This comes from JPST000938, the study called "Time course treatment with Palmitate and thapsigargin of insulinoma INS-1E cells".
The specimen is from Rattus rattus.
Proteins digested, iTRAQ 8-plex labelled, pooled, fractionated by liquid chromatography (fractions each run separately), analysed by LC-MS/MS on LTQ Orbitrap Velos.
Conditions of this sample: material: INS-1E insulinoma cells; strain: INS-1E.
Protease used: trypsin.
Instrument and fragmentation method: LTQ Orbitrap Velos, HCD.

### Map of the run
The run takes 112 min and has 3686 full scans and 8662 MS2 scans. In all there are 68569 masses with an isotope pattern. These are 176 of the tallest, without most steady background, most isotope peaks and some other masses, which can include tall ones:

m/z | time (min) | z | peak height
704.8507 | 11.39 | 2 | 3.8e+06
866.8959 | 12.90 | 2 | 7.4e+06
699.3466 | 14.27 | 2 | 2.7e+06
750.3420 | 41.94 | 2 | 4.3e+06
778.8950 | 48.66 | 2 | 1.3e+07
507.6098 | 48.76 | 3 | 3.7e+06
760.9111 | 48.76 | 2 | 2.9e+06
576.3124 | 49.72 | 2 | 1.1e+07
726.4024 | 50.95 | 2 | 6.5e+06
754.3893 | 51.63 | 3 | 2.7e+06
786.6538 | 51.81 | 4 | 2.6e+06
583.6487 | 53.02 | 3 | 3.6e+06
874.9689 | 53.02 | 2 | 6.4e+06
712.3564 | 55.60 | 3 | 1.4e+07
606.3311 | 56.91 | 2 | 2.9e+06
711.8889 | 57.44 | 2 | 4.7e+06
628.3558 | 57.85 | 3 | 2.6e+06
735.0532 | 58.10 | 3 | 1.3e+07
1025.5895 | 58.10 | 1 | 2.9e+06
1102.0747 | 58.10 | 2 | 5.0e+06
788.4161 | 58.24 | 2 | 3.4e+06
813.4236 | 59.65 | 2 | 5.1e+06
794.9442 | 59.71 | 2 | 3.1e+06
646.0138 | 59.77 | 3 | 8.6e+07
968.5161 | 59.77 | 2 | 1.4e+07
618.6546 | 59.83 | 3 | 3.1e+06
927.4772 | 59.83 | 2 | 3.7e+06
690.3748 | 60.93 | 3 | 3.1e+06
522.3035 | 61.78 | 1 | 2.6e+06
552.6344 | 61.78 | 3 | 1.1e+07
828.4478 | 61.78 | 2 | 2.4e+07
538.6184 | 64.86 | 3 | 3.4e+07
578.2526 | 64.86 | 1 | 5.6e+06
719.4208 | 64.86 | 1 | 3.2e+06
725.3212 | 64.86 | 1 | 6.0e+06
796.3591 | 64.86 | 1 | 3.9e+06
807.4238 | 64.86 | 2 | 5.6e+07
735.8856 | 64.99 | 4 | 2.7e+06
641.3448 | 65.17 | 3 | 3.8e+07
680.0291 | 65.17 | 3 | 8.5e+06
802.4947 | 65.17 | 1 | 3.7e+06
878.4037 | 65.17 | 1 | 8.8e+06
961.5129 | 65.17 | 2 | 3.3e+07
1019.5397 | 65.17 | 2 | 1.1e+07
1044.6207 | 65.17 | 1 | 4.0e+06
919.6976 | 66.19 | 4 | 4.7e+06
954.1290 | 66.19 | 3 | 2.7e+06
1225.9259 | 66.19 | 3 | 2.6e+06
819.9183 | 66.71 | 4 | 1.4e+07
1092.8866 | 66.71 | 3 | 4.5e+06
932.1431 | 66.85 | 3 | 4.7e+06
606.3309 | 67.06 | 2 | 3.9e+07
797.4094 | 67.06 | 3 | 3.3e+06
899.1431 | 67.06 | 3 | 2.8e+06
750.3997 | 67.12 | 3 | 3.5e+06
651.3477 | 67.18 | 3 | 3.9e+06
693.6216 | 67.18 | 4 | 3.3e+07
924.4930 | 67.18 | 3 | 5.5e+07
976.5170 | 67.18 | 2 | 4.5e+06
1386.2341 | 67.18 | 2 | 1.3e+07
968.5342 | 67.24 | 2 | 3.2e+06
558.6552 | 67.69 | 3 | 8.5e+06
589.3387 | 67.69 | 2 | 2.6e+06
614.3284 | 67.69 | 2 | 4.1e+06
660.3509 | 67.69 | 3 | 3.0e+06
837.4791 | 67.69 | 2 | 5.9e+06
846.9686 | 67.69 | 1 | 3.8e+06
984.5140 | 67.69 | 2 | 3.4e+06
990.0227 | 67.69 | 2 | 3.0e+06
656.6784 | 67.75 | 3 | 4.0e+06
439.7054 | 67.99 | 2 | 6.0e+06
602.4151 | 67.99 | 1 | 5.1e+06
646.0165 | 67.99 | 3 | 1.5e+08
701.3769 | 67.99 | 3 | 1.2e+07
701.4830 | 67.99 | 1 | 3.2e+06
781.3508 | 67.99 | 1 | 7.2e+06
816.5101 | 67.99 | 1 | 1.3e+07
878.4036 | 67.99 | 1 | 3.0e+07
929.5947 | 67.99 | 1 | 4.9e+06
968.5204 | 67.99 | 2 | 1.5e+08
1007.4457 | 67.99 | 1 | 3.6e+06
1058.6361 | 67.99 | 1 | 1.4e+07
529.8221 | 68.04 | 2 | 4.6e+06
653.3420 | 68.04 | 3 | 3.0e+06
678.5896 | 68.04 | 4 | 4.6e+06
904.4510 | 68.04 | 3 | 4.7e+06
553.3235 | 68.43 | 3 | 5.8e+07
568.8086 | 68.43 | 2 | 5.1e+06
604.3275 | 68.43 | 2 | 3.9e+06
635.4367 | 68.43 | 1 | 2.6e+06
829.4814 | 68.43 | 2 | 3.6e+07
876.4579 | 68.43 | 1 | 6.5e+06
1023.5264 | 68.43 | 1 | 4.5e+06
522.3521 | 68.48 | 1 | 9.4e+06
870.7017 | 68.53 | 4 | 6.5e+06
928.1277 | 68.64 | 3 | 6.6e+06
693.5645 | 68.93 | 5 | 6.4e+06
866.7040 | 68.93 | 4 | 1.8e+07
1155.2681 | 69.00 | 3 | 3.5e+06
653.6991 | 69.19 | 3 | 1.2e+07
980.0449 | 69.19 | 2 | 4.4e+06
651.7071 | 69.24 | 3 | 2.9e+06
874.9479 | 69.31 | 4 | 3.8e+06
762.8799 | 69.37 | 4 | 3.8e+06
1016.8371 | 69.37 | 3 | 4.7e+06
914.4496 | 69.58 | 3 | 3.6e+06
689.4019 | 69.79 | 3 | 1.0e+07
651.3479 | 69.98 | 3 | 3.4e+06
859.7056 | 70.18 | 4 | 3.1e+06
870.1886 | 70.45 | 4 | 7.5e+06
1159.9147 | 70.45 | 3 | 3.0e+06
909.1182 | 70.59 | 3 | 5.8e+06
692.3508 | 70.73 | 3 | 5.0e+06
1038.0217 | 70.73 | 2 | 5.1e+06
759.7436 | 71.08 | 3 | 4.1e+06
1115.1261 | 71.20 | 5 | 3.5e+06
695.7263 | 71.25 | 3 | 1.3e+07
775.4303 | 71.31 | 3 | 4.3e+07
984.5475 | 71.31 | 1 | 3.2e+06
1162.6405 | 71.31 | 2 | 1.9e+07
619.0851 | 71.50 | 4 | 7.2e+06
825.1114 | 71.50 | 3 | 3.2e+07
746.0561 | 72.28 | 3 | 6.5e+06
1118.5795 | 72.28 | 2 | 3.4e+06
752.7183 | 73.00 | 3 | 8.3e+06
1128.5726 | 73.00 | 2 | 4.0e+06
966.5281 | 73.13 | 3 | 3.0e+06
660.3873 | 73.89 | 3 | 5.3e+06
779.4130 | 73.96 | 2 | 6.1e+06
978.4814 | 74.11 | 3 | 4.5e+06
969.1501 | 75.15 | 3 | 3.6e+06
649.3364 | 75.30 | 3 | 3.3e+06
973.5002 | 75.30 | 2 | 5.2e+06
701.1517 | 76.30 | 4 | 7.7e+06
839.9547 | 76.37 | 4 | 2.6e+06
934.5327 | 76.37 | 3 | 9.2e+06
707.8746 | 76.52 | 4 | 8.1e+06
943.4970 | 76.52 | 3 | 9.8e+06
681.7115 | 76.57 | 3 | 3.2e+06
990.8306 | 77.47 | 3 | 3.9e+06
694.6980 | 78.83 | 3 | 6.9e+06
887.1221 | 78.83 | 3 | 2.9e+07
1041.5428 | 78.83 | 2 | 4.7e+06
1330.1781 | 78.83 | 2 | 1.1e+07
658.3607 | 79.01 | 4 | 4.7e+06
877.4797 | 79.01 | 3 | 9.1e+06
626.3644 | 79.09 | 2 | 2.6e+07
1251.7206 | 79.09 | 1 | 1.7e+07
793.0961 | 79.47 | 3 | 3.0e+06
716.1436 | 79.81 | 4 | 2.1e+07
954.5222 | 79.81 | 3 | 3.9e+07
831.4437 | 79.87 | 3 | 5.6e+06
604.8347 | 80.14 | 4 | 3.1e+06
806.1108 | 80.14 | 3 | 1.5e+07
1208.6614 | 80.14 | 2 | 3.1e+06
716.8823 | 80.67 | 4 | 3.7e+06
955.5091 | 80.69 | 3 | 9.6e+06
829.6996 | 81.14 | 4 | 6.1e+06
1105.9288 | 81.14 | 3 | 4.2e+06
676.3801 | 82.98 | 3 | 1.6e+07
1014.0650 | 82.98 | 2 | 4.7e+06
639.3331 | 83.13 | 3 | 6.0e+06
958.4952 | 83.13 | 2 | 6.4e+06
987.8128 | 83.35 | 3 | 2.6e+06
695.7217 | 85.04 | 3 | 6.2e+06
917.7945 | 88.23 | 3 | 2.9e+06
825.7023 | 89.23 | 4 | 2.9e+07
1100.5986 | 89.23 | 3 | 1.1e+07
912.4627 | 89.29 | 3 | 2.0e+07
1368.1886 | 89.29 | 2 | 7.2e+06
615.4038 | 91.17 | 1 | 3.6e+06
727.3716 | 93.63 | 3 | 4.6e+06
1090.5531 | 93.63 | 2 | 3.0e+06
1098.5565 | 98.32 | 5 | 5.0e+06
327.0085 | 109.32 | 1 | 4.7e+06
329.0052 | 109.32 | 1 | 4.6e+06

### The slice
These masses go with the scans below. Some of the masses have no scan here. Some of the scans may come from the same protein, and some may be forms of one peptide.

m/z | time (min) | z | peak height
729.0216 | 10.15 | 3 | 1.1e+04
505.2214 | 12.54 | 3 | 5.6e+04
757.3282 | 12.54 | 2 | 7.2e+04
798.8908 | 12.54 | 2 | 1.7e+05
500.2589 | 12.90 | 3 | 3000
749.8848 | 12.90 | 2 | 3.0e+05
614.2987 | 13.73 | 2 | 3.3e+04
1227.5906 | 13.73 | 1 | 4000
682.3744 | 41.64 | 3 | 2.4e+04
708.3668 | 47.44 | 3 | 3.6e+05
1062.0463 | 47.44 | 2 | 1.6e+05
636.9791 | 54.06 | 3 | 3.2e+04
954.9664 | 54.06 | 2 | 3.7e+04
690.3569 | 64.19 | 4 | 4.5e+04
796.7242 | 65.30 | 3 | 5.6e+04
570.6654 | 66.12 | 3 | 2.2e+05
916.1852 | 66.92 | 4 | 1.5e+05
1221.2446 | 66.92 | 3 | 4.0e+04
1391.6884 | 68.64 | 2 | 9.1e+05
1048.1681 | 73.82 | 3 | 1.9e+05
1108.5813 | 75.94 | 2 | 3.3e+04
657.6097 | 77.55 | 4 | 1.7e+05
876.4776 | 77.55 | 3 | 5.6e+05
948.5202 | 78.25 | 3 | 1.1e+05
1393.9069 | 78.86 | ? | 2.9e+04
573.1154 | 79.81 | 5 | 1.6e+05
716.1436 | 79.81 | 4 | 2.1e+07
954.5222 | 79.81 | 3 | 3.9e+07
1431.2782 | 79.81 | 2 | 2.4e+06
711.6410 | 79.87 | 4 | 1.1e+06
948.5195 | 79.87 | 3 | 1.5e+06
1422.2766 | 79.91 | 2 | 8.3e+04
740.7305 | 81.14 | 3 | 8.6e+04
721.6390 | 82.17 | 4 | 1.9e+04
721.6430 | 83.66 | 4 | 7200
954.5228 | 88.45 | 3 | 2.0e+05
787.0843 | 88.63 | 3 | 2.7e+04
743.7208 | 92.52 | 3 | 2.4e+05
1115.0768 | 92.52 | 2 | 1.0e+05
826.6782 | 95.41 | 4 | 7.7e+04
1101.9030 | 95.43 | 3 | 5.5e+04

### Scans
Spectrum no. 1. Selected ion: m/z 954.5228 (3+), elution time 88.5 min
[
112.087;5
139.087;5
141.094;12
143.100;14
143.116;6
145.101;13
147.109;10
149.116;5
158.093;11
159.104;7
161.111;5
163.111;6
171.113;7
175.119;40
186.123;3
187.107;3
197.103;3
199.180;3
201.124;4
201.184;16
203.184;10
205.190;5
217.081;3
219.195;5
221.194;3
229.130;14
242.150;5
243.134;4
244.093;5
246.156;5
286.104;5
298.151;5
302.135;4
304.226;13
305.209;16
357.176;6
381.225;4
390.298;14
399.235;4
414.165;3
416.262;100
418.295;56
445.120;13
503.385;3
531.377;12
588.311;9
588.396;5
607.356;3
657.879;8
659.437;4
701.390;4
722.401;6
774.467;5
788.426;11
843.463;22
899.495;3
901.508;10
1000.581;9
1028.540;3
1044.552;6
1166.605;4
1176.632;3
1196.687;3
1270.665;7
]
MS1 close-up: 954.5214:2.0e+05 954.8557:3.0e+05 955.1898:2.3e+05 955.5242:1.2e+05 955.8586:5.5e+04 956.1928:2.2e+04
Matched peaks: 112.087 imm(R-17), 143.116 int. LG-28, 158.093 y1-17, 171.113 int. LG, 175.119 y1, 187.107 int. SV, 201.124 int. LS, 217.081 int. DT, 229.130 y2-17, 242.150 int. LGA, 243.134 int. LE, 244.093 int. GAD, 246.156 y2, 302.135 int. SVD, 305.209 whole tag, 357.176 int. LGAD, 390.298 a1, 399.235 y4-17, 416.262 y4, 418.295 b1, 503.385 a2, 531.377 b2, 588.311 y6, 588.396 b3, 607.356 y12^2+, 657.879 y13^2+, 659.437 b4, 701.390 y7, 722.401 y14^2+, 774.467 b5, 788.426 y8, 843.463 y16^2+, 901.508 y9, 1000.581 y10, 1044.552 y20^2+, 1176.632 b9, 1196.687 y12-17
Candidates:
1. [iTRAQ8plex]-ILGADTSVDLEETGRVLSIGDGIAR (99%)
Protein: ATP synthase F(1) complex subunit alpha, mitochondrial (Atp5f1a, P15999, Rattus norvegicus)

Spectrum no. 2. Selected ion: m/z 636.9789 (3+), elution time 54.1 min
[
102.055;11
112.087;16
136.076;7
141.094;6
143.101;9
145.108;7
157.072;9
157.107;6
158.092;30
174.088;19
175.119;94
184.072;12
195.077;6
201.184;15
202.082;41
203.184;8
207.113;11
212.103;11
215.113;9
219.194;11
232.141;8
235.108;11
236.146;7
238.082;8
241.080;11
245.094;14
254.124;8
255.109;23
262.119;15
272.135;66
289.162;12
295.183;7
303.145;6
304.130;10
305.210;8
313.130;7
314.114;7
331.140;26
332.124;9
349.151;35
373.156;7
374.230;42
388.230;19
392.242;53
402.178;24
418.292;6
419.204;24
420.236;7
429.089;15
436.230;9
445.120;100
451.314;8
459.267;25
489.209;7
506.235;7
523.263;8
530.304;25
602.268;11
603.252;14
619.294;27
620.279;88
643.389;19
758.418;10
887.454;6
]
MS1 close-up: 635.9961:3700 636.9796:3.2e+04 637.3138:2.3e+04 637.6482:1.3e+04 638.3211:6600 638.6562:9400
Matched peaks: 102.055 imm(E), 112.087 imm(R-17), 157.107 y1-18, 158.092 y1-17, 175.119 y1, 215.113 y2-17, 232.141 y2, 305.210 whole tag, 373.156 int. PM[Oxidation]Q, 388.230 y4, 392.242 b1, 459.267 y5, 530.304 y6, 643.389 y7, 758.418 y8, 887.454 y9
Candidates:
1. [iTRAQ8plex]-SPM[Oxidation]QEEEDLAAGVGR (99%)
Protein: Ubiquitin carboxyl-terminal hydrolase BAP1 (Bap1, D3ZHS6, Rattus norvegicus)

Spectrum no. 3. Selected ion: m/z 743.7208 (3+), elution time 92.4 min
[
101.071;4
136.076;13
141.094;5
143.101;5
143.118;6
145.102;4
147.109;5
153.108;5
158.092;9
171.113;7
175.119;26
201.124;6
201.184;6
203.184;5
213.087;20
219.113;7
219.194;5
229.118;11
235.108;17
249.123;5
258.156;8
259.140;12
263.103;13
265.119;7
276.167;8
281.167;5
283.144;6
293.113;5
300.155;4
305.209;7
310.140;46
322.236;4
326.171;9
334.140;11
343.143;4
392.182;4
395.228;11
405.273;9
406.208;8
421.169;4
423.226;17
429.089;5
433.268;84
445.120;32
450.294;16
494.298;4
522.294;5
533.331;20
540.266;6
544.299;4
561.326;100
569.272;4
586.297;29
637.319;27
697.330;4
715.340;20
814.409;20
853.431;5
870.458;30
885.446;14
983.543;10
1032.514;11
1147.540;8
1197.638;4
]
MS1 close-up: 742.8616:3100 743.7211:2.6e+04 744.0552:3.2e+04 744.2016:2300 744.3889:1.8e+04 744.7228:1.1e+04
Matched peaks: 101.071 imm(Q), 136.076 imm(Y), 143.118 int. AV-28, 158.092 y1-17, 171.113 int. AV, 175.119 y1, 201.124 int. DL-28, 213.087 int. PD, 219.113 int. FA, 229.118 int. DL, 235.108 int. DF-28, 249.123 int. FT, 258.156 y2-18, 259.140 y2-17, 263.103 int. DF, 265.119 int. EY-28, 276.167 y2, 293.113 int. EY, 300.155 int. AVE, 305.209 whole tag, 310.140 int. PPD, 326.171 int. PDL, 334.140 int. DFA, 392.182 int. VEY, 405.273 a1, 406.208 y3-17, 423.226 int. PPDL, 433.268 b1, 522.294 int. PPDLV, 533.331 a2, 540.266 int. PDLVD, 544.299 b2-17, 561.326 b2, 569.272 y4-17, 586.297 y4, 637.319 int. PPDLVD, 697.330 y5-18, 715.340 y5, 814.409 y6, 853.431 b5-17, 870.458 b5, 885.446 y7, 983.543 b6, 1032.514 y8, 1147.540 y9, 1197.638 b8
Candidates:
1. [iTRAQ8plex]-QQPPDLVDFAVEYFTR (99%)
Protein: cAMP-dependent protein kinase type II-alpha regulatory subunit (Prkar2a, P12368, Rattus norvegicus)

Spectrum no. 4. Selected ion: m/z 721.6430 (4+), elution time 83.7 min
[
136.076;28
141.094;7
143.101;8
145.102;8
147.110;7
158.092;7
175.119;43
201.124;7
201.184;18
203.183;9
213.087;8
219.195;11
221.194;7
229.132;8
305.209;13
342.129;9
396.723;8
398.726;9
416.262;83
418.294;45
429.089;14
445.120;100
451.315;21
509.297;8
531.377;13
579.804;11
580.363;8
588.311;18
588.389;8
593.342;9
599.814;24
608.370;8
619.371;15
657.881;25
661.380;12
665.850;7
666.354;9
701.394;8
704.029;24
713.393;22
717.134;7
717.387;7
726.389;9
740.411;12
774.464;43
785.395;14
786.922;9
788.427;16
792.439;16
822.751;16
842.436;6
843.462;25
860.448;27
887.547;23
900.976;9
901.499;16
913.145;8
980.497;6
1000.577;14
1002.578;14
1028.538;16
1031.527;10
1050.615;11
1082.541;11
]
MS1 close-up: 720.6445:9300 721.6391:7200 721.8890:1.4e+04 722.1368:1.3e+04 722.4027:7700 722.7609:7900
Against scan 1, this peptide measures about 22.00 Da heavier. Recurring here: scan 1's y4, y6, y7, y8, y9, y10, y13^2+ and y16^2+.
Matched peaks: 158.092 y1-17, 175.119 y1, 201.124 int. LS, 229.132 y2-17, 305.209 whole tag, 416.262 y4, 418.294 b1, 531.377 b2, 588.311 y6, 657.881 y13^2+, 701.394 y7, 704.029 y20^3+, 713.393 y14-18^2+, 717.134 p-18^4+, 717.387 p-17^4+, 774.464 b5, 786.922 y15^2+, 788.427 y8, 822.751 y24^3+, 843.462 y16^2+, 901.499 y9, 1000.577 y10
Candidates:
1. [iTRAQ8plex]-ILGADTSVDLEETGRVLSIGDGIAR and a sodium ion in place of a proton (+21.982 Da), position not fixed by the fragments (90%)
Protein: ATP synthase F(1) complex subunit alpha, mitochondrial (Atp5f1a, P15999, Rattus norvegicus)

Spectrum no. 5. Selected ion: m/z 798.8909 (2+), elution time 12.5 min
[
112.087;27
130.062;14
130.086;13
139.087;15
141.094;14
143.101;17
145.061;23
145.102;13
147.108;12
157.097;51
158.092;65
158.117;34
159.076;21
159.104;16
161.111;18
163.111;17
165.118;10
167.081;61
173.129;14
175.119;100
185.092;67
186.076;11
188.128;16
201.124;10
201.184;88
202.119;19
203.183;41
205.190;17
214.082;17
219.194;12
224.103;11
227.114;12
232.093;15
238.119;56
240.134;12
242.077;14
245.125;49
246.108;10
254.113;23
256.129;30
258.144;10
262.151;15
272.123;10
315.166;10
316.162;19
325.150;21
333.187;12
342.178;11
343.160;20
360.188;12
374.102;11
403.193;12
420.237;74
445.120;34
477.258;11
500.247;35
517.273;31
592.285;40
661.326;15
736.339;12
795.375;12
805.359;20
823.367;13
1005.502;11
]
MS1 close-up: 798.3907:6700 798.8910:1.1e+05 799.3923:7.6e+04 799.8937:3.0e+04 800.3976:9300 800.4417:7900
Matched peaks: 112.087 imm(R-17), 158.092 y1-17, 175.119 y1, 214.082 int. SGS-18, 232.093 int. SGS, 238.119 int. PSA-18, 240.134 int. GSL-18, 245.125 y2-17, 246.108 int. SAS, 254.113 int. SPS-18, 256.129 int. PSA, 258.144 int. GSL, 262.151 y2, 272.123 int. SPS, 315.166 int. GSLG, 316.162 y3-17, 333.187 y3, 343.160 int. SPSA, 403.193 y4-17, 420.237 b1, 477.258 b2, 500.247 y5-17, 517.273 y5, 592.285 b3, 661.326 y7, 736.339 b5, 795.375 a6, 805.359 b6-18, 823.367 b6, 1005.502 y11
Candidates:
1. [iTRAQ8plex]-DGDSGSLGSPSASR (99%)
Protein: Sphingomyelin phosphodiesterase 3 (Smpd3, O35049, Rattus norvegicus)

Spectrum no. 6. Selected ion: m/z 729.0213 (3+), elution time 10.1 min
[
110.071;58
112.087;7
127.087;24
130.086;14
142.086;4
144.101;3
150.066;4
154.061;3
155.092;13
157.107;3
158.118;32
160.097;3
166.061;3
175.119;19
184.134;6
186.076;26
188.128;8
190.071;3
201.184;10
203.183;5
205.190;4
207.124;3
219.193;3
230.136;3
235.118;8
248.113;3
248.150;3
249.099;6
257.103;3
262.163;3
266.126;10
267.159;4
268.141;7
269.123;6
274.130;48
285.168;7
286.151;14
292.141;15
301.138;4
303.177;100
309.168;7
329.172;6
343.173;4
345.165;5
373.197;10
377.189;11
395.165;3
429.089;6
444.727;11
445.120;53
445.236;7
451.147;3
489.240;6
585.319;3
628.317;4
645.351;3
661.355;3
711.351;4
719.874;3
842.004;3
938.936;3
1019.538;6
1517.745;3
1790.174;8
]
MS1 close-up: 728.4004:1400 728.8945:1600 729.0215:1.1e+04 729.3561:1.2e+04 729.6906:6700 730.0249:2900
Matched peaks: nothing assigned
Candidates: no confident match

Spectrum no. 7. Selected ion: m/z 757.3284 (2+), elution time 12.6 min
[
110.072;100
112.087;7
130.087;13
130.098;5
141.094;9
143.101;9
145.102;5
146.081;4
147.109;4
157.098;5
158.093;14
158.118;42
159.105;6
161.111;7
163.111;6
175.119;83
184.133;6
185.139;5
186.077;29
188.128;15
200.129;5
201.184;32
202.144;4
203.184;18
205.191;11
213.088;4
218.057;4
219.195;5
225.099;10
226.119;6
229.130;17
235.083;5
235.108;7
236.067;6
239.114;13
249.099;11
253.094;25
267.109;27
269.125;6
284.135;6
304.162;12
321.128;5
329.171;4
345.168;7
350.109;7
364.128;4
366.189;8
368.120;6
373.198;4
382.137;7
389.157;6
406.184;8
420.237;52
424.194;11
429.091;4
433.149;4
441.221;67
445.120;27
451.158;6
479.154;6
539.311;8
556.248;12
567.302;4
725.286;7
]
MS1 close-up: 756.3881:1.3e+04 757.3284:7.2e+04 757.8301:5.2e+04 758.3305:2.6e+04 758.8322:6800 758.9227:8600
Matched peaks: 110.072 imm(H), 112.087 imm(R-17), 158.093 y1-17, 175.119 y1, 225.099 int. DH-28, 239.114 int. HE-28, 249.099 int. HE-18, 253.094 int. DH, 267.109 int. HE, 304.162 y2, 364.128 int. DHE-18, 368.120 int. DDH, 382.137 int. DHE, 420.237 b1, 424.194 y3-17, 441.221 y3, 539.311 a2, 556.248 y4, 567.302 b2
Candidates:
1. [iTRAQ8plex]-DFM[Oxidation]EDDHER (99%)
Protein: E3 ubiquitin-protein ligase (Ubr2, A0A8I5YBG5, Rattus norvegicus)

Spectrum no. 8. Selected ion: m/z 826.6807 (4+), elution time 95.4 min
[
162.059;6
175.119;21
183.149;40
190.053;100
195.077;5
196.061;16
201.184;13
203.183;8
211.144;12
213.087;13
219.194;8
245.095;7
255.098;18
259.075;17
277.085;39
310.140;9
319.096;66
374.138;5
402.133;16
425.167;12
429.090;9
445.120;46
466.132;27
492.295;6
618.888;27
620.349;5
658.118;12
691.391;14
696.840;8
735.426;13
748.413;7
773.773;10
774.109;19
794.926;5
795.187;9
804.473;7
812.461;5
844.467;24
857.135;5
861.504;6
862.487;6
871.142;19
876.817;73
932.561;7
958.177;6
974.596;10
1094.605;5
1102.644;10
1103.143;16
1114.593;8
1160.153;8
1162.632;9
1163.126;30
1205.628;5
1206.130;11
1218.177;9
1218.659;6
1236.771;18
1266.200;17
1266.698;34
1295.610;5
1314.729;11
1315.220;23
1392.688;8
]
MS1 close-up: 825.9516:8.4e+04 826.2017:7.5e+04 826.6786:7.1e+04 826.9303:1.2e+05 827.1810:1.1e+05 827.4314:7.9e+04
Matched peaks: 162.059 a1, 175.119 y1, 183.149 int. PL-28, 190.053 b1, 211.144 int. PL, 213.087 int. PD, 245.095 int. M[Oxidation]P, 255.098 b2-64, 259.075 int. EM[Oxidation]-18, 277.085 int. EM[Oxidation], 310.140 int. PPD, 319.096 b2, 374.138 int. EM[Oxidation]P, 402.133 b3-64, 425.167 int. PPDD, 466.132 b3, 492.295 y4, 618.888 y8^2+, 620.349 y5, 691.391 y6, 735.426 y16^3+, 773.773 y17^3+, 774.109 y17^3+ isotope, 804.473 y7, 844.467 y19^3+, 876.817 y20^3+, 1102.644 y16^2+, 1103.143 y16^2+ isotope, 1160.153 y17^2+, 1236.771 y8, 1266.200 y19^2+, 1266.698 y19^2+ isotope, 1314.729 y20^2+, 1315.220 y20^2+ isotope
Candidates:
1. [Acetyl]-M[Oxidation]EM[Oxidation]PLPPDDQELRNVIDK[iTRAQ8plex]LAQFVAR (99%)
Protein: Calcium homeostasis endoplasmic reticulum protein (Cherp, D3ZAX5, Rattus norvegicus)

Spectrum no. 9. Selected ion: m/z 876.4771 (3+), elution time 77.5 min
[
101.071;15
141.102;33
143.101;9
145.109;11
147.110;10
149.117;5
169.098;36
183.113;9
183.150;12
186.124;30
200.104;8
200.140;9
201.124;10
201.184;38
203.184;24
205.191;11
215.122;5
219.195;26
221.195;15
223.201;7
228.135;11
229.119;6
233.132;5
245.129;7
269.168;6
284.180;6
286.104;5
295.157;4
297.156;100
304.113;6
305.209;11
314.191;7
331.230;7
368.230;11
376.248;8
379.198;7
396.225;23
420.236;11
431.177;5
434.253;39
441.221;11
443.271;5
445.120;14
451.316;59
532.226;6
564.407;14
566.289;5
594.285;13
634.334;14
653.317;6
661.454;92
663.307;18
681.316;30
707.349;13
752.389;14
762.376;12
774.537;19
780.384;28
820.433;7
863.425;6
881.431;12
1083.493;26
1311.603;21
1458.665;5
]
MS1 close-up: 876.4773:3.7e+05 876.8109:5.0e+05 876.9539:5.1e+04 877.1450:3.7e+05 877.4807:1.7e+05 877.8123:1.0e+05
Matched peaks: 101.071 imm(Q), 286.104 int. TSD-18, 297.156 int. PAQ, 304.113 int. TSD, 305.209 whole tag, 331.230 y3^2+, 396.225 int. PAQV, 431.177 int. SDLD, 434.253 b1, 451.316 y1, 566.289 a2, 594.285 b2, 653.317 a3, 661.454 y3, 663.307 b3-18, 681.316 b3, 752.389 a4, 762.376 b4-18, 774.537 y4, 780.384 b4, 863.425 b5-18, 881.431 b5, 1083.493 b7, 1311.603 b9, 1458.665 b10
Candidates:
1. [iTRAQ8plex]-EC[Carbamidomethyl]SVTSDLDFPAQVIPLK[iTRAQ8plex] (99%)
Protein: Histone-lysine N-methyltransferase EZH2 (Ezh2, A0A8I6AHI4, Rattus norvegicus)

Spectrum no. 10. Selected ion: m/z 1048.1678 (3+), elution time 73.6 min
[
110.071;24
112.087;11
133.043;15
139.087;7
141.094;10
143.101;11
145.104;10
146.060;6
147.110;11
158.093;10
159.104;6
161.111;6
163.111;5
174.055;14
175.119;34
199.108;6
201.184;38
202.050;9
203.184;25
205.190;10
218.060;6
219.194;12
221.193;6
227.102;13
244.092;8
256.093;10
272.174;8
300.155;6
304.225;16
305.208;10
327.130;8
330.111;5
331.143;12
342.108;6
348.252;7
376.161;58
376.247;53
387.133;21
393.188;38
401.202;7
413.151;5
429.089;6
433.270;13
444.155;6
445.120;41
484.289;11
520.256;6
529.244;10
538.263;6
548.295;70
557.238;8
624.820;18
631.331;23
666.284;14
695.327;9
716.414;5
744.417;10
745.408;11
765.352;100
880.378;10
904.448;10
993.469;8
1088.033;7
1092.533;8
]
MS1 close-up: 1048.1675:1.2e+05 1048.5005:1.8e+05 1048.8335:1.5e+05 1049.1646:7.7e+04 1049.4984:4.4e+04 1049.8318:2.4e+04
Matched peaks: 112.087 imm(R-17), 133.043 imm(C(cam)), 158.093 y1-17, 175.119 y1, 199.108 int. PE-28, 218.060 int. C[Carbamidomethyl]G, 227.102 int. PE, 305.208 whole tag, 331.143 int. C[Carbamidomethyl]GL, 348.252 a1, 376.161 y2-17, 376.247 b1, 387.133 int. C[Carbamidomethyl]PE, 393.188 y2, 433.270 b2, 444.155 int. PEC[Carbamidomethyl]G, 484.289 int. DRVI, 548.295 b3, 557.238 int. PEC[Carbamidomethyl]GL, 624.820 y10^2+, 631.331 b4-64, 666.284 y5, 695.327 b4, 744.417 b5-64, 765.352 y6, 880.378 y7, 904.448 b6-64, 993.469 y8, 1088.033 y19^2+, 1092.533 y9
Candidates:
1. [iTRAQ8plex]-AGDM[Oxidation]IC[Carbamidomethyl]PEC[Carbamidomethyl]GLVVGDRVIDVGSEW[Dioxidation]R (90%)
Protein: Transcription initiation factor IIB (Gtf2b, P62916, Rattus norvegicus)

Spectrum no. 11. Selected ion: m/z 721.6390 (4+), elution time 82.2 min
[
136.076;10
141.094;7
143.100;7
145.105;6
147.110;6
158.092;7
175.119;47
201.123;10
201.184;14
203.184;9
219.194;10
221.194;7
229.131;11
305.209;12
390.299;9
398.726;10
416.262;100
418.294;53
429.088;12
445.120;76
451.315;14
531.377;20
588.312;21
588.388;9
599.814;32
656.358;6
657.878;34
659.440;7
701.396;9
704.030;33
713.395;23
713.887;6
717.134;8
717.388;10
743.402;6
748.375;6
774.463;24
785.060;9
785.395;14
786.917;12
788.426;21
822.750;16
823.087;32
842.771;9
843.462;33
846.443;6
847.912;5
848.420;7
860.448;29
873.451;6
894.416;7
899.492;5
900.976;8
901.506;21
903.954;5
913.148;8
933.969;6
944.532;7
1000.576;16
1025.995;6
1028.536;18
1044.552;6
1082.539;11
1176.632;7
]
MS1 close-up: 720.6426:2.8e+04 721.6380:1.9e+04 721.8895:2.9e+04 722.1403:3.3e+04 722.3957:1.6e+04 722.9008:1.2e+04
The same precursor as scan 4, but 2 min earlier. A modification may sit on another residue here, which would move the fragments between the two sites. The peaks in common include scan 4's y7, y8, y9, y10, y13^2+, y15^2+, y16^2+ and y24^3+.
Matched peaks: 158.092 y1-17, 175.119 y1, 201.123 int. LS, 229.131 y2-17, 305.209 whole tag, 390.299 a1, 416.262 y4, 418.294 b1, 531.377 b2, 588.312 y6, 657.878 y13^2+, 659.440 b4, 701.396 y7, 713.395 y14-18^2+, 713.887 y14-17^2+, 717.134 p-18^4+, 717.388 p-17^4+, 785.060 y23^3+, 785.395 y23^3+ isotope, 786.917 y15^2+, 788.426 y8, 822.750 y24^3+, 823.087 y24^3+ isotope, 843.462 y16^2+, 900.976 y17^2+, 901.506 y9, 933.969 b15-17^2+, 1000.576 y10, 1044.552 y20^2+
Candidates:
1. [iTRAQ8plex]-ILGADTSVDLEETGRVLSIGDGIAR, carrying a sodium ion in place of a proton (+21.982 Da) at an undetermined site (90%)
Protein: ATP synthase F(1) complex subunit alpha, mitochondrial (Atp5f1a, P15999, Rattus norvegicus)

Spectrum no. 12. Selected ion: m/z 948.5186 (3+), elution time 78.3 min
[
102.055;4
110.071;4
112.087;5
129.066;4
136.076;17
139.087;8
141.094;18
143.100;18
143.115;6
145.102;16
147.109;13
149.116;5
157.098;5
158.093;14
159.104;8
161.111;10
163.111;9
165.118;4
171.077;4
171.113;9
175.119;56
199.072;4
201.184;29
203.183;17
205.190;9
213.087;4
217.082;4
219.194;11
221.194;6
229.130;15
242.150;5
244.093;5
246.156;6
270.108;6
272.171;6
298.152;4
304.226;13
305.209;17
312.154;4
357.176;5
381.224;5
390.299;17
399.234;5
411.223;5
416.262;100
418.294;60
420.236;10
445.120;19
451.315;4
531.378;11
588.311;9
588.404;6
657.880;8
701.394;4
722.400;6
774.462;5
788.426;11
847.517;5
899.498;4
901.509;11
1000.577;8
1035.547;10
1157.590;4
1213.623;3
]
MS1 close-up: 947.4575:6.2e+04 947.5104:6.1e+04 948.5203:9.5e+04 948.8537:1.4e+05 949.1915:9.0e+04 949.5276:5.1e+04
Matched peaks: 102.055 imm(E), 112.087 imm(R-17), 129.066 int. GA, 143.115 int. LG-28, 158.093 y1-17, 171.113 int. LG, 175.119 y1, 199.072 int. DT-18, 217.082 int. DT, 229.130 y2-17, 242.150 int. LGA, 244.093 int. GAD, 246.156 y2, 305.209 whole tag, 357.176 int. LGAD, 390.299 a1, 399.234 y4-17, 416.262 y4, 418.294 b1, 531.378 b2, 588.311 y6, 588.404 b3, 657.880 y13^2+, 701.394 y7, 722.400 y14^2+, 774.462 b5, 788.426 y8, 901.509 y9, 1000.577 y10, 1035.547 y20^2+, 1213.623 y24^2+
Candidates:
1. [iTRAQ8plex]-ILGADTSVD[Dehydrated]LEETGRVLSIGDGIAR (30%)
2. [iTRAQ8plex]-ILGADT[Dehydrated]SVDLEETGRVLSIGDGIAR (20%)
3. [iTRAQ8plex]-ILGADTS[Dehydrated]VDLEETGRVLSIGDGIAR (20%)
4. [iTRAQ8plex]-ILGADTSVDLE[Dehydrated]ETGRVLSIGDGIAR (15%)
5. something else (15%)
Protein: ATP synthase F(1) complex subunit alpha, mitochondrial (Atp5f1a, P15999, Rattus norvegicus)

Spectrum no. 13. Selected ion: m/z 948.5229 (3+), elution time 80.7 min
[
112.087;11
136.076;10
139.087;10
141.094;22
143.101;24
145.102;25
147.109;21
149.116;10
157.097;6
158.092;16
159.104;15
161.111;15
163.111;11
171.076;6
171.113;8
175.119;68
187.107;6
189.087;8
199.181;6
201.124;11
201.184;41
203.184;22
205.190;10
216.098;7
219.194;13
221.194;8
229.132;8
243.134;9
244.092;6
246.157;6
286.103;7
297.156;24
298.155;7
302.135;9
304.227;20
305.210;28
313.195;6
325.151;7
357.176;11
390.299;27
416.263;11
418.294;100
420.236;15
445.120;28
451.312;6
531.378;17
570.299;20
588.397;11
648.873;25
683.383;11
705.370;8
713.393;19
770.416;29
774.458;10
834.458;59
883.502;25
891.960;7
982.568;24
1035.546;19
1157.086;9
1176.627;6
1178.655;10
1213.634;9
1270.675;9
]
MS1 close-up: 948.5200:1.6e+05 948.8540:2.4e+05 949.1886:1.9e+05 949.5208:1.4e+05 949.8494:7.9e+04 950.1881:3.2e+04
Compared with scan 1, this peptide measures about 18.00 Da lighter. Shared peaks include scan 1's b1, b2, b3, b5, b9, y1, y2 and y4. Moved by the same mass: scan 1's y6 to 570.299, y7 to 683.383, y8 to 770.416, y9 to 883.502, y10 to 982.568.
Matched peaks: 112.087 imm(R-17), 158.092 y1-17, 171.076 int. TS-18, 171.113 int. LG, 175.119 y1, 187.107 int. SV, 189.087 int. TS, 201.124 int. LS, 229.132 y2-17, 243.134 int. LE, 244.092 int. GAD, 246.157 y2, 302.135 int. SVD, 305.210 whole tag, 313.195 int. GRV, 325.151 int. IGD[Dehydrated]G, 357.176 int. LGAD, 390.299 a1, 416.263 y4, 418.294 b1, 531.378 b2, 570.299 y6, 588.397 b3, 648.873 y13^2+, 683.383 y7, 713.393 y14^2+, 770.416 y8, 774.458 b5, 834.458 y16^2+, 883.502 y9, 891.960 y17^2+, 982.568 y10, 1035.546 y20^2+, 1157.086 y23^2+, 1176.627 b9, 1178.655 y12-17, 1213.634 y24^2+
Candidates:
1. [iTRAQ8plex]-ILGADTSVDLEETGRVLSIGD[Dehydrated]GIAR (85%)
2. something else (15%)
Protein: ATP synthase F(1) complex subunit alpha, mitochondrial (Atp5f1a, P15999, Rattus norvegicus)

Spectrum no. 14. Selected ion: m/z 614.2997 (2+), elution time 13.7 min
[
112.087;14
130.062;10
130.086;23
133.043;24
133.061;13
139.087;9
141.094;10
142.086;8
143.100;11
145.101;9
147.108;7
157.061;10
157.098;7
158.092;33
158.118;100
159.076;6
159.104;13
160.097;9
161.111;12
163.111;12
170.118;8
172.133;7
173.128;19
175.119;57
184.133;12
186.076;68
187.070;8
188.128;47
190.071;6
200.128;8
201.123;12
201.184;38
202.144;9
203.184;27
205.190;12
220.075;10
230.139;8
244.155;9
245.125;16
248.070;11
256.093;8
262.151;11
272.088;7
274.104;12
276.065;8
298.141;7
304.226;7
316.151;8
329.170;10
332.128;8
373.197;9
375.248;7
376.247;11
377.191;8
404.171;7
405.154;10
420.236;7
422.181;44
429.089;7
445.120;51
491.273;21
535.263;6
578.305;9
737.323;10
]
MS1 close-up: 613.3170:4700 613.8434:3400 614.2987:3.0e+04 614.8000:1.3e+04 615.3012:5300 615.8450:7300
Matched peaks: 112.087 imm(R-17), 133.043 imm(C(cam)), 158.092 y1-17, 175.119 y1, 245.125 y2-17, 262.151 y2, 298.141 int. DSL-18, 316.151 int. DSL, 376.247 b1, 404.171 y3-18, 405.154 y3-17, 422.181 y3, 491.273 b2, 578.305 b3, 737.323 y6
Candidates:
1. [iTRAQ8plex]-ADSLDC[Carbamidomethyl]SR (99%)
Protein: BMS1 ribosome biogenesis factor (Bms1, A0A096MJ94, Rattus norvegicus)

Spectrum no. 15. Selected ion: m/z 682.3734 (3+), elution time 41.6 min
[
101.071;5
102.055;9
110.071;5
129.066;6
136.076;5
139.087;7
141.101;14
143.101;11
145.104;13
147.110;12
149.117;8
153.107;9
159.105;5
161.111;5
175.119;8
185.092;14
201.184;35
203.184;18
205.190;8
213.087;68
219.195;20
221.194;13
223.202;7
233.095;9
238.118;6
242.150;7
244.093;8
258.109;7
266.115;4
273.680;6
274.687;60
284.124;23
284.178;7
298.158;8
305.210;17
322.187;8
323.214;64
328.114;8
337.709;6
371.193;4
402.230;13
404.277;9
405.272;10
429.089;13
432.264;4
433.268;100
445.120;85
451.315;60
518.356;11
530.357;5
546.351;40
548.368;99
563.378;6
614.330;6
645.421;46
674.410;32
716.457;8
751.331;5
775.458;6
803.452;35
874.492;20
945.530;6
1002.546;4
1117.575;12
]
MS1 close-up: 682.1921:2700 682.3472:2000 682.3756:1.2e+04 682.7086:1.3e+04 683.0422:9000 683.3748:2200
Matched peaks: 101.071 imm(Q), 102.055 imm(E), 129.066 int. AG, 185.092 int. DP-28, 213.087 int. DP, 242.150 int. LQ, 244.093 int. AGD, 258.109 int. QE, 274.687 y2^2+, 284.124 int. PDA, 305.210 whole tag, 323.214 y3^2+, 328.114 int. DPD, 371.193 int. LQE, 405.272 a1, 433.268 b1, 451.315 y1, 518.356 a2, 530.357 y2-18, 546.351 b2, 548.368 y2, 645.421 y3, 674.410 b3, 716.457 y4, 775.458 a4, 803.452 b4, 874.492 b5, 945.530 b6, 1002.546 b7, 1117.575 b8
Candidates:
1. [iTRAQ8plex]-QLQEAAGDPDAPPK[iTRAQ8plex] (99%)
Protein: Zinc finger TRAF-type-containing protein 1 (Zftraf1, P0DW89, Rattus norvegicus)

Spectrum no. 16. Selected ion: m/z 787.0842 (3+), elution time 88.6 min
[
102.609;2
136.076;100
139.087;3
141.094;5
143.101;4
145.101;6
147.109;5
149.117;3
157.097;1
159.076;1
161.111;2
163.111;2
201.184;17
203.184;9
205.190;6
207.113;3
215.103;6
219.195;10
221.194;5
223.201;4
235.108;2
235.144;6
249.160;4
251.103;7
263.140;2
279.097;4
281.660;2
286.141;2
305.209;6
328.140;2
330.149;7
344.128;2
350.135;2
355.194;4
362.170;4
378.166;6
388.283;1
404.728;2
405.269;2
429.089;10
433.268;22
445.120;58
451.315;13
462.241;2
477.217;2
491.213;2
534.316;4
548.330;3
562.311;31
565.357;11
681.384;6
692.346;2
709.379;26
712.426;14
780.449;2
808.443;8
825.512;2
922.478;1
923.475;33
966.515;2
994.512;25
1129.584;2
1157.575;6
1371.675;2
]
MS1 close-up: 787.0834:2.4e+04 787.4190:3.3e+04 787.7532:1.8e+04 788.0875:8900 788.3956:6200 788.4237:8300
Matched peaks: 136.076 imm(Y), 207.113 int. AY-28, 215.103 int. VD, 235.108 int. AY, 235.144 int. YV-28, 251.103 int. DY-28, 263.140 int. YV, 279.097 int. DY, 286.141 int. VDA, 305.209 whole tag, 350.135 int. DAY, 362.170 int. FVD, 378.166 int. YVD, 405.269 a1, 433.268 b1, 451.315 y1, 491.213 int. EFVD, 534.316 a2, 548.330 y2-17, 562.311 b2, 565.357 y2, 681.384 a3, 692.346 b3-17, 709.379 b3, 712.426 y3, 780.449 a4, 808.443 b4, 825.512 y4, 923.475 b5, 966.515 a6, 994.512 b6, 1129.584 a7, 1157.575 b7, 1371.675 b9
Candidates:
1. [iTRAQ8plex]-QEFVDAYVDYIFNK[iTRAQ8plex] (99%)
Protein: Probable E3 ubiquitin-protein ligase HERC4 (Herc4, Q5PQN1, Rattus norvegicus)

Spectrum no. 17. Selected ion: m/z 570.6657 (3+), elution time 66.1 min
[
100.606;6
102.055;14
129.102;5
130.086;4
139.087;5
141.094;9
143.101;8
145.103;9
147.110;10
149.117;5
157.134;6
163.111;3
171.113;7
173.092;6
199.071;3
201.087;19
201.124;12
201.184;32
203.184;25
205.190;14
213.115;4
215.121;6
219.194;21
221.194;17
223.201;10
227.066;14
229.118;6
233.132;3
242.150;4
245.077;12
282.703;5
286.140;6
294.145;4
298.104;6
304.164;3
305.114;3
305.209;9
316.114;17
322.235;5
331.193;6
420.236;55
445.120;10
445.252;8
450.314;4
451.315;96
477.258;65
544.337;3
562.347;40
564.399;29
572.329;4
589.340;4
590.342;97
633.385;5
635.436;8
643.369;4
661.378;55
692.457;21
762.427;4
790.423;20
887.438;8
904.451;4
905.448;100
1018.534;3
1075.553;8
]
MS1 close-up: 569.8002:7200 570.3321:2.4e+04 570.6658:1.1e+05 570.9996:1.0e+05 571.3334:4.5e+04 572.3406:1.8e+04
Matched peaks: 102.055 imm(E), 171.113 int. GL, 173.092 int. AE-28, 201.087 int. AE, 201.124 int. DL-28, 227.066 int. ED-18, 229.118 int. DL, 242.150 int. GLA, 245.077 int. ED, 282.703 y2^2+, 286.140 int. DLG, 298.104 int. AED-18, 305.209 whole tag, 316.114 int. AED, 420.236 b1, 451.315 y1, 477.258 b2, 562.347 a3, 564.399 y2, 572.329 b3-18, 590.342 b3, 633.385 a4, 635.436 y3, 643.369 b4-18, 661.378 b4, 692.457 y4, 762.427 a5, 790.423 b5, 887.438 b6-18, 905.448 b6, 1018.534 b7, 1075.553 b8
Candidates:
1. [iTRAQ8plex]-DGLAEDLGALK[iTRAQ8plex] (99%)
Protein: Peripherin (Prph, P21807, Rattus norvegicus)

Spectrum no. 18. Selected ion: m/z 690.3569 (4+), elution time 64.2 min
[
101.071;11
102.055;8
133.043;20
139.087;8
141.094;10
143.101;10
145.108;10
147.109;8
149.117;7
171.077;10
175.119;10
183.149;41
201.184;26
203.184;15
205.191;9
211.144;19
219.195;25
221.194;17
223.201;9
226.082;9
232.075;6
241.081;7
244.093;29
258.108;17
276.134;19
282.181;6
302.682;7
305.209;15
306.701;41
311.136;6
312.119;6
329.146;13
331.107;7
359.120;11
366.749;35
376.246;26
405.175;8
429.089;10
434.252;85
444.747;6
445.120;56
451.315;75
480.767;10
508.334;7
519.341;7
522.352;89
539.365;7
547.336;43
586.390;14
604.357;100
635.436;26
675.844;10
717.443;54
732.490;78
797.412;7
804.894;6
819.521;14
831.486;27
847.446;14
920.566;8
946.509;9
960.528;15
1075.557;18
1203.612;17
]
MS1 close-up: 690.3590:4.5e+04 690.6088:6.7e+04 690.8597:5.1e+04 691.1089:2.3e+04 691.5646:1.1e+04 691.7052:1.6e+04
Matched peaks: 101.071 imm(Q), 102.055 imm(E), 133.043 imm(C(cam)), 183.149 int. PL-28, 211.144 int. PL, 226.082 int. NE-18, 232.075 int. AC[Carbamidomethyl], 244.093 int. NE, 258.108 int. QE, 276.134 int. QF, 282.181 int. PLA, 305.209 whole tag, 311.136 int. QEA-18, 329.146 int. QEA, 359.120 int. NED, 366.749 y4^2+, 405.175 int. FQE, 434.252 b1, 451.315 y1, 519.341 a2, 522.352 y2, 547.336 b2, 604.357 b3, 635.436 y3, 717.443 b4, 732.490 y4, 819.521 y5, 831.486 b5, 920.566 y6, 960.528 b6, 1075.557 b7, 1203.612 b8
Candidates:
1. [iTRAQ8plex]-EIGINEDQFQEAC[Carbamidomethyl]TSPLAK[iTRAQ8plex] (99%)
Protein: Cilia- and flagella-associated protein 36 (Cfap36, Q4V8E4, Rattus norvegicus)

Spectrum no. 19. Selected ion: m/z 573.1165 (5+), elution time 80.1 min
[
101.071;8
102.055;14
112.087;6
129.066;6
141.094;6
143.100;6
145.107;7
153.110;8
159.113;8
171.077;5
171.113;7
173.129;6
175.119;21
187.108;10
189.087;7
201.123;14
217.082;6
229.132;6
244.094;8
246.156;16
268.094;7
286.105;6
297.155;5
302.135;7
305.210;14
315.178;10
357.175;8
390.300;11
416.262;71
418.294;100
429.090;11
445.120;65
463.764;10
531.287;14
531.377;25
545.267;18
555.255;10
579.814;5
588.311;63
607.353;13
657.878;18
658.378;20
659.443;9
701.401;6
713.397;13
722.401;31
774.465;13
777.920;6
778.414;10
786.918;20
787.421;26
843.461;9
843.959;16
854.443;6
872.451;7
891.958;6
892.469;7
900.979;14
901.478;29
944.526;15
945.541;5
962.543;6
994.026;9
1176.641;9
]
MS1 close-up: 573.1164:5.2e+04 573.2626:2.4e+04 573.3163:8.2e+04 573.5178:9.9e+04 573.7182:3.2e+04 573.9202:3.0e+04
Same neutral mass as scan 1, at another charge, but 8 min earlier. Shared peaks include scan 1's y2, y4, y6, y7, y12^2+, y13^2+, y14^2+ and y16^2+.
Matched peaks: 101.071 int. GA-28, 102.055 imm(E), 112.087 imm(R-17), 129.066 int. GA, 159.113 int. SV-28, 171.077 int. TS-18, 171.113 int. LG, 173.129 int. LS-28, 175.119 y1, 187.108 int. SV, 189.087 int. TS, 201.123 int. LS, 217.082 int. DT, 229.132 y2-17, 244.094 int. GAD, 246.156 y2, 302.135 int. SVD, 305.210 whole tag, 315.178 int. TGR, 357.175 int. LGAD, 390.300 a1, 416.262 y4, 418.294 b1, 531.287 y5, 531.377 b2, 588.311 y6, 607.353 y12^2+, 657.878 y13^2+, 658.378 y13^2+ isotope, 659.443 b4, 701.401 y7, 713.397 y14-18^2+, 722.401 y14^2+, 774.465 b5, 777.920 y15-18^2+, 778.414 y15-17^2+, 786.918 y15^2+, 787.421 y15^2+ isotope, 843.461 y16^2+, 843.959 y16^2+ isotope, 891.958 y17-18^2+, 892.469 y17-17^2+, 900.979 y17^2+, 901.478 y17^2+ isotope, 944.526 b7-18, 945.541 b7-18 isotope, 962.543 b7, 994.026 y19^2+, 1176.641 b9
Candidates:
1. [iTRAQ8plex]-ILGADTSVDLEETGRVLSIGDGIAR (99%)
Protein: ATP synthase F(1) complex subunit alpha, mitochondrial (Atp5f1a, P15999, Rattus norvegicus)

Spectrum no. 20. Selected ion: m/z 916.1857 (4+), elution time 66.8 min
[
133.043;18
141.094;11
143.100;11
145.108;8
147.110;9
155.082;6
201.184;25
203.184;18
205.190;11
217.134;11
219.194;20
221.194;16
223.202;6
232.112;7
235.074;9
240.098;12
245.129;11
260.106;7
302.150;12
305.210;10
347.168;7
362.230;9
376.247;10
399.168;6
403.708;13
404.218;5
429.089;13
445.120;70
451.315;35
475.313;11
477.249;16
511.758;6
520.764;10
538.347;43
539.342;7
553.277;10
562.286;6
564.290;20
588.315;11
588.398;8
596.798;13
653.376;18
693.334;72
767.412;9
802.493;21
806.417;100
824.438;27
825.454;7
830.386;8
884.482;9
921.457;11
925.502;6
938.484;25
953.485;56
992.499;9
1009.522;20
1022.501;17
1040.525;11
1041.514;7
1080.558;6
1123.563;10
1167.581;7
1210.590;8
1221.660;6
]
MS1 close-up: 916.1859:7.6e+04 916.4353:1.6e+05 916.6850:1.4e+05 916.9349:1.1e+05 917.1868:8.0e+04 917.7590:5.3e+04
Matched peaks: 133.043 imm(C(cam)), 155.082 int. GP, 217.134 int. PF-28, 232.112 int. C[Carbamidomethyl]V-28, 235.074 int. M[Oxidation]S, 245.129 int. PF, 260.106 int. C[Carbamidomethyl]V, 302.150 int. GPF, 305.210 whole tag, 362.230 b1, 404.218 y5-17^2+, 451.315 y1, 538.347 y2, 539.342 y2 isotope, 564.290 b3, 653.376 y3, 693.334 b4, 767.412 y4, 806.417 b5, 824.438 y5, 825.454 y5 isotope, 921.457 y6-17, 925.502 a6, 938.484 y6, 953.485 b6, 992.499 y7-17, 1009.522 y7, 1022.501 b7-18, 1040.525 b7, 1041.514 b7 isotope, 1080.558 y8, 1123.563 b8-18, 1167.581 y9
Candidates:
1. [iTRAQ8plex]-GSDELFSTC[Carbamidomethyl]VSNGPFIM[Oxidation]SSSASAANGNDSK[iTRAQ8plex] (99%)
Protein: Polypyrimidine tract-binding protein 1 (Ptbp1, Q00438, Rattus norvegicus)

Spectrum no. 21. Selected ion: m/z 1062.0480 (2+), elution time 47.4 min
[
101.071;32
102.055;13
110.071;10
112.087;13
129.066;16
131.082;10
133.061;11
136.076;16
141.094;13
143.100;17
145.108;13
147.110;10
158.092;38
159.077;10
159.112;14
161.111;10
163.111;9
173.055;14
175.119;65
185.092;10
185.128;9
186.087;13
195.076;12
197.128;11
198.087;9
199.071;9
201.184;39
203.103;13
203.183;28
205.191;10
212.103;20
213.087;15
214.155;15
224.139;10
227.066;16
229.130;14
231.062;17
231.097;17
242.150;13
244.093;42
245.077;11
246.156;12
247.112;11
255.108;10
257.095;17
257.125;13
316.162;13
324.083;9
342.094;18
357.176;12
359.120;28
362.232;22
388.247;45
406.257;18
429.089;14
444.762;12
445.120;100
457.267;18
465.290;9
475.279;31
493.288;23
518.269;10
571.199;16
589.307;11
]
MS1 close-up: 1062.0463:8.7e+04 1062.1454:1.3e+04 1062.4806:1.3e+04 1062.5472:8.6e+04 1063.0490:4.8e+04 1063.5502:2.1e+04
Matched peaks: 101.071 imm(Q), 102.055 imm(E), 112.087 imm(R-17), 158.092 y1-17, 175.119 y1, 229.130 y2-17, 242.150 int. IAG, 246.156 y2, 257.125 int. AGQ, 316.162 y3-17, 357.176 int. DQL, 359.120 int. DDQ, 406.257 b1, 475.279 b2-18, 493.288 b2, 518.269 y5, 589.307 y6
Candidates:
1. [iTRAQ8plex]-TSVQTEDDQLIAGQSAR (90%)
Protein: Catenin alpha-1 (Ctnna1, Q5U302, Rattus norvegicus)

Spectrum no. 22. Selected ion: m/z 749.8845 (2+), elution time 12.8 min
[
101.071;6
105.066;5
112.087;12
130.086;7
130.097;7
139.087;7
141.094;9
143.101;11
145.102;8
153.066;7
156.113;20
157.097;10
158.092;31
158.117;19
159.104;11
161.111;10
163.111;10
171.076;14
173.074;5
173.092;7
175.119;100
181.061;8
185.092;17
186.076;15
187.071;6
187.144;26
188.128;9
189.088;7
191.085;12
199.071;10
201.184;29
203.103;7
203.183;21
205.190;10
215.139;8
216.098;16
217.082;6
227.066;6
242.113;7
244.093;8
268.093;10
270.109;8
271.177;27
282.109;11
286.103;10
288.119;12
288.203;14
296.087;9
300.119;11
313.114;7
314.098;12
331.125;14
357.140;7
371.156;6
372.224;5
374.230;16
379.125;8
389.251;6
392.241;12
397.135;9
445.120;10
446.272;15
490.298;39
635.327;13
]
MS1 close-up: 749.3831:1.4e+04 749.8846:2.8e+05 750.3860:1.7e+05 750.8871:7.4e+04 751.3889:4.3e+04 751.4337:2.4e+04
Matched peaks: 101.071 imm(Q), 112.087 imm(R-17), 158.092 y1-17, 175.119 y1, 270.109 int. TAD-18, 271.177 y2-17, 288.119 int. TAD, 288.203 y2, 313.114 int. QDS-18, 331.125 int. QDS, 372.224 y3-17, 389.251 y3, 392.241 b1, 490.298 y4, 635.327 b3
Candidates:
1. [iTRAQ8plex]-SQDSTADTTLR (99%)
Protein: Treacher Collins Franceschetti syndrome 1, homolog (Predicted), isoform CRA_a (Tcof1_predicted, A6IXE0, Rattus norvegicus)

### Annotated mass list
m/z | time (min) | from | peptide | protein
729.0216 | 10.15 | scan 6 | unknown | -
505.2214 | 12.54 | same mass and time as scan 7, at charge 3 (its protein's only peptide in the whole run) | [iTRAQ8plex]-DFM[Oxidation]EDDHER | Ubr2 (rests on one peptide)
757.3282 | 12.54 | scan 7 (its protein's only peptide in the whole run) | [iTRAQ8plex]-DFM[Oxidation]EDDHER | Ubr2 (rests on one peptide)
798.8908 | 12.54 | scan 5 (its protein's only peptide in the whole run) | [iTRAQ8plex]-DGDSGSLGSPSASR | Smpd3 (rests on one peptide)
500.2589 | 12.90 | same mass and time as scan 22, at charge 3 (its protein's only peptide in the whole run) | [iTRAQ8plex]-SQDSTADTTLR | Treacher Collins Franceschetti syndrome 1, homolog (Predicted), isoform CRA_a (A6IXE0) (rests on one peptide)
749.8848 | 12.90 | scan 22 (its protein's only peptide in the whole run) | [iTRAQ8plex]-SQDSTADTTLR | Treacher Collins Franceschetti syndrome 1, homolog (Predicted), isoform CRA_a (A6IXE0) (rests on one peptide)
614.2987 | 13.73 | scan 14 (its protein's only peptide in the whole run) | [iTRAQ8plex]-ADSLDC[Carbamidomethyl]SR | Bms1 (rests on one peptide)
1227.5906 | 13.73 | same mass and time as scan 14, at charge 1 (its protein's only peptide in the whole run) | [iTRAQ8plex]-ADSLDC[Carbamidomethyl]SR | Bms1 (rests on one peptide)
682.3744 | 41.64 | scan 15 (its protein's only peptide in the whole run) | [iTRAQ8plex]-QLQEAAGDPDAPPK[iTRAQ8plex] | Zftraf1 (rests on one peptide)
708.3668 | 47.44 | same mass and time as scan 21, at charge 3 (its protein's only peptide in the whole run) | [iTRAQ8plex]-TSVQTEDDQLIAGQSAR | Ctnna1 (rests on one peptide)
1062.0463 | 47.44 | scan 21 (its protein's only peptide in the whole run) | [iTRAQ8plex]-TSVQTEDDQLIAGQSAR | Ctnna1 (rests on one peptide)
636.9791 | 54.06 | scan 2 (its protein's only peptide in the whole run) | [iTRAQ8plex]-SPM[Oxidation]QEEEDLAAGVGR | Bap1 (rests on one peptide)
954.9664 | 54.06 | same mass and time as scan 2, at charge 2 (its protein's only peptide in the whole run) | [iTRAQ8plex]-SPM[Oxidation]QEEEDLAAGVGR | Bap1 (rests on one peptide)
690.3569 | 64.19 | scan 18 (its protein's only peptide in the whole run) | [iTRAQ8plex]-EIGINEDQFQEAC[Carbamidomethyl]TSPLAK[iTRAQ8plex] | Cfap36 (rests on one peptide)
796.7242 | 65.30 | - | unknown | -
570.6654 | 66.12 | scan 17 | [iTRAQ8plex]-DGLAEDLGALK[iTRAQ8plex] | Prph
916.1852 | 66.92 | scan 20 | [iTRAQ8plex]-GSDELFSTC[Carbamidomethyl]VSNGPFIM[Oxidation]SSSASAANGNDSK[iTRAQ8plex] | Ptbp1
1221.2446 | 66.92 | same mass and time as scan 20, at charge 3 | [iTRAQ8plex]-GSDELFSTC[Carbamidomethyl]VSNGPFIM[Oxidation]SSSASAANGNDSK[iTRAQ8plex] | Ptbp1
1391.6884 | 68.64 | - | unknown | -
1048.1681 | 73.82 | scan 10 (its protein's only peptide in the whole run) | [iTRAQ8plex]-AGDM[Oxidation]IC[Carbamidomethyl]PEC[Carbamidomethyl]GLVVGDRVIDVGSEW[Dioxidation]R | Gtf2b (rests on one peptide)
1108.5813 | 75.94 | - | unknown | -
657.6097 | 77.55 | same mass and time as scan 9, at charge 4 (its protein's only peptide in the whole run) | [iTRAQ8plex]-EC[Carbamidomethyl]SVTSDLDFPAQVIPLK[iTRAQ8plex] | Ezh2 (rests on one peptide)
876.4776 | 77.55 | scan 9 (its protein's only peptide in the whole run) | [iTRAQ8plex]-EC[Carbamidomethyl]SVTSDLDFPAQVIPLK[iTRAQ8plex] | Ezh2 (rests on one peptide)
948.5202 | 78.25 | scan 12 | [iTRAQ8plex]-ILGADTSVD[Dehydrated]LEETGRVLSIGDGIAR (site uncertain) | Atp5f1a
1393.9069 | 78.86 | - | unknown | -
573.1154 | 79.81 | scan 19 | [iTRAQ8plex]-ILGADTSVDLEETGRVLSIGDGIAR | Atp5f1a
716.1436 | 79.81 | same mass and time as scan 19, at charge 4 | [iTRAQ8plex]-ILGADTSVDLEETGRVLSIGDGIAR | Atp5f1a
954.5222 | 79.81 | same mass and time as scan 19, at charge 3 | [iTRAQ8plex]-ILGADTSVDLEETGRVLSIGDGIAR | Atp5f1a
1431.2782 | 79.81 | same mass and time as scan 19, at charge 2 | [iTRAQ8plex]-ILGADTSVDLEETGRVLSIGDGIAR | Atp5f1a
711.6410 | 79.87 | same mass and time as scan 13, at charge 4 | [iTRAQ8plex]-ILGADTSVDLEETGRVLSIGD[Dehydrated]GIAR | Atp5f1a
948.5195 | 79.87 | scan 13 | [iTRAQ8plex]-ILGADTSVDLEETGRVLSIGD[Dehydrated]GIAR | Atp5f1a
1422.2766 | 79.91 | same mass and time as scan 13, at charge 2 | [iTRAQ8plex]-ILGADTSVDLEETGRVLSIGD[Dehydrated]GIAR | Atp5f1a
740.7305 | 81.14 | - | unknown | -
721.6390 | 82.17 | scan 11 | [iTRAQ8plex]-ILGADTSVDLEETGRVLSIGDGIAR plus a sodium ion in place of a proton (+21.982 Da), site not determined | Atp5f1a
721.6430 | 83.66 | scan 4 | [iTRAQ8plex]-ILGADTSVDLEETGRVLSIGDGIAR + a sodium ion in place of a proton (+21.982 Da) (site open) | Atp5f1a
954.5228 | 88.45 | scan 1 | [iTRAQ8plex]-ILGADTSVDLEETGRVLSIGDGIAR | Atp5f1a
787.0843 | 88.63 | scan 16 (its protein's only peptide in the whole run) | [iTRAQ8plex]-QEFVDAYVDYIFNK[iTRAQ8plex] | Herc4 (rests on one peptide)
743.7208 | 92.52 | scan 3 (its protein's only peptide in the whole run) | [iTRAQ8plex]-QQPPDLVDFAVEYFTR | Prkar2a (rests on one peptide)
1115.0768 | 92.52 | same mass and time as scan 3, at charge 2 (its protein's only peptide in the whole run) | [iTRAQ8plex]-QQPPDLVDFAVEYFTR | Prkar2a (rests on one peptide)
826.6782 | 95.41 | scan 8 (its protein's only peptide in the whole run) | [Acetyl]-M[Oxidation]EM[Oxidation]PLPPDDQELRNVIDK[iTRAQ8plex]LAQFVAR | Cherp (rests on one peptide)
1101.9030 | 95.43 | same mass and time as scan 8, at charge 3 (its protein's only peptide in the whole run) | [Acetyl]-M[Oxidation]EM[Oxidation]PLPPDDQELRNVIDK[iTRAQ8plex]LAQFVAR | Cherp (rests on one peptide)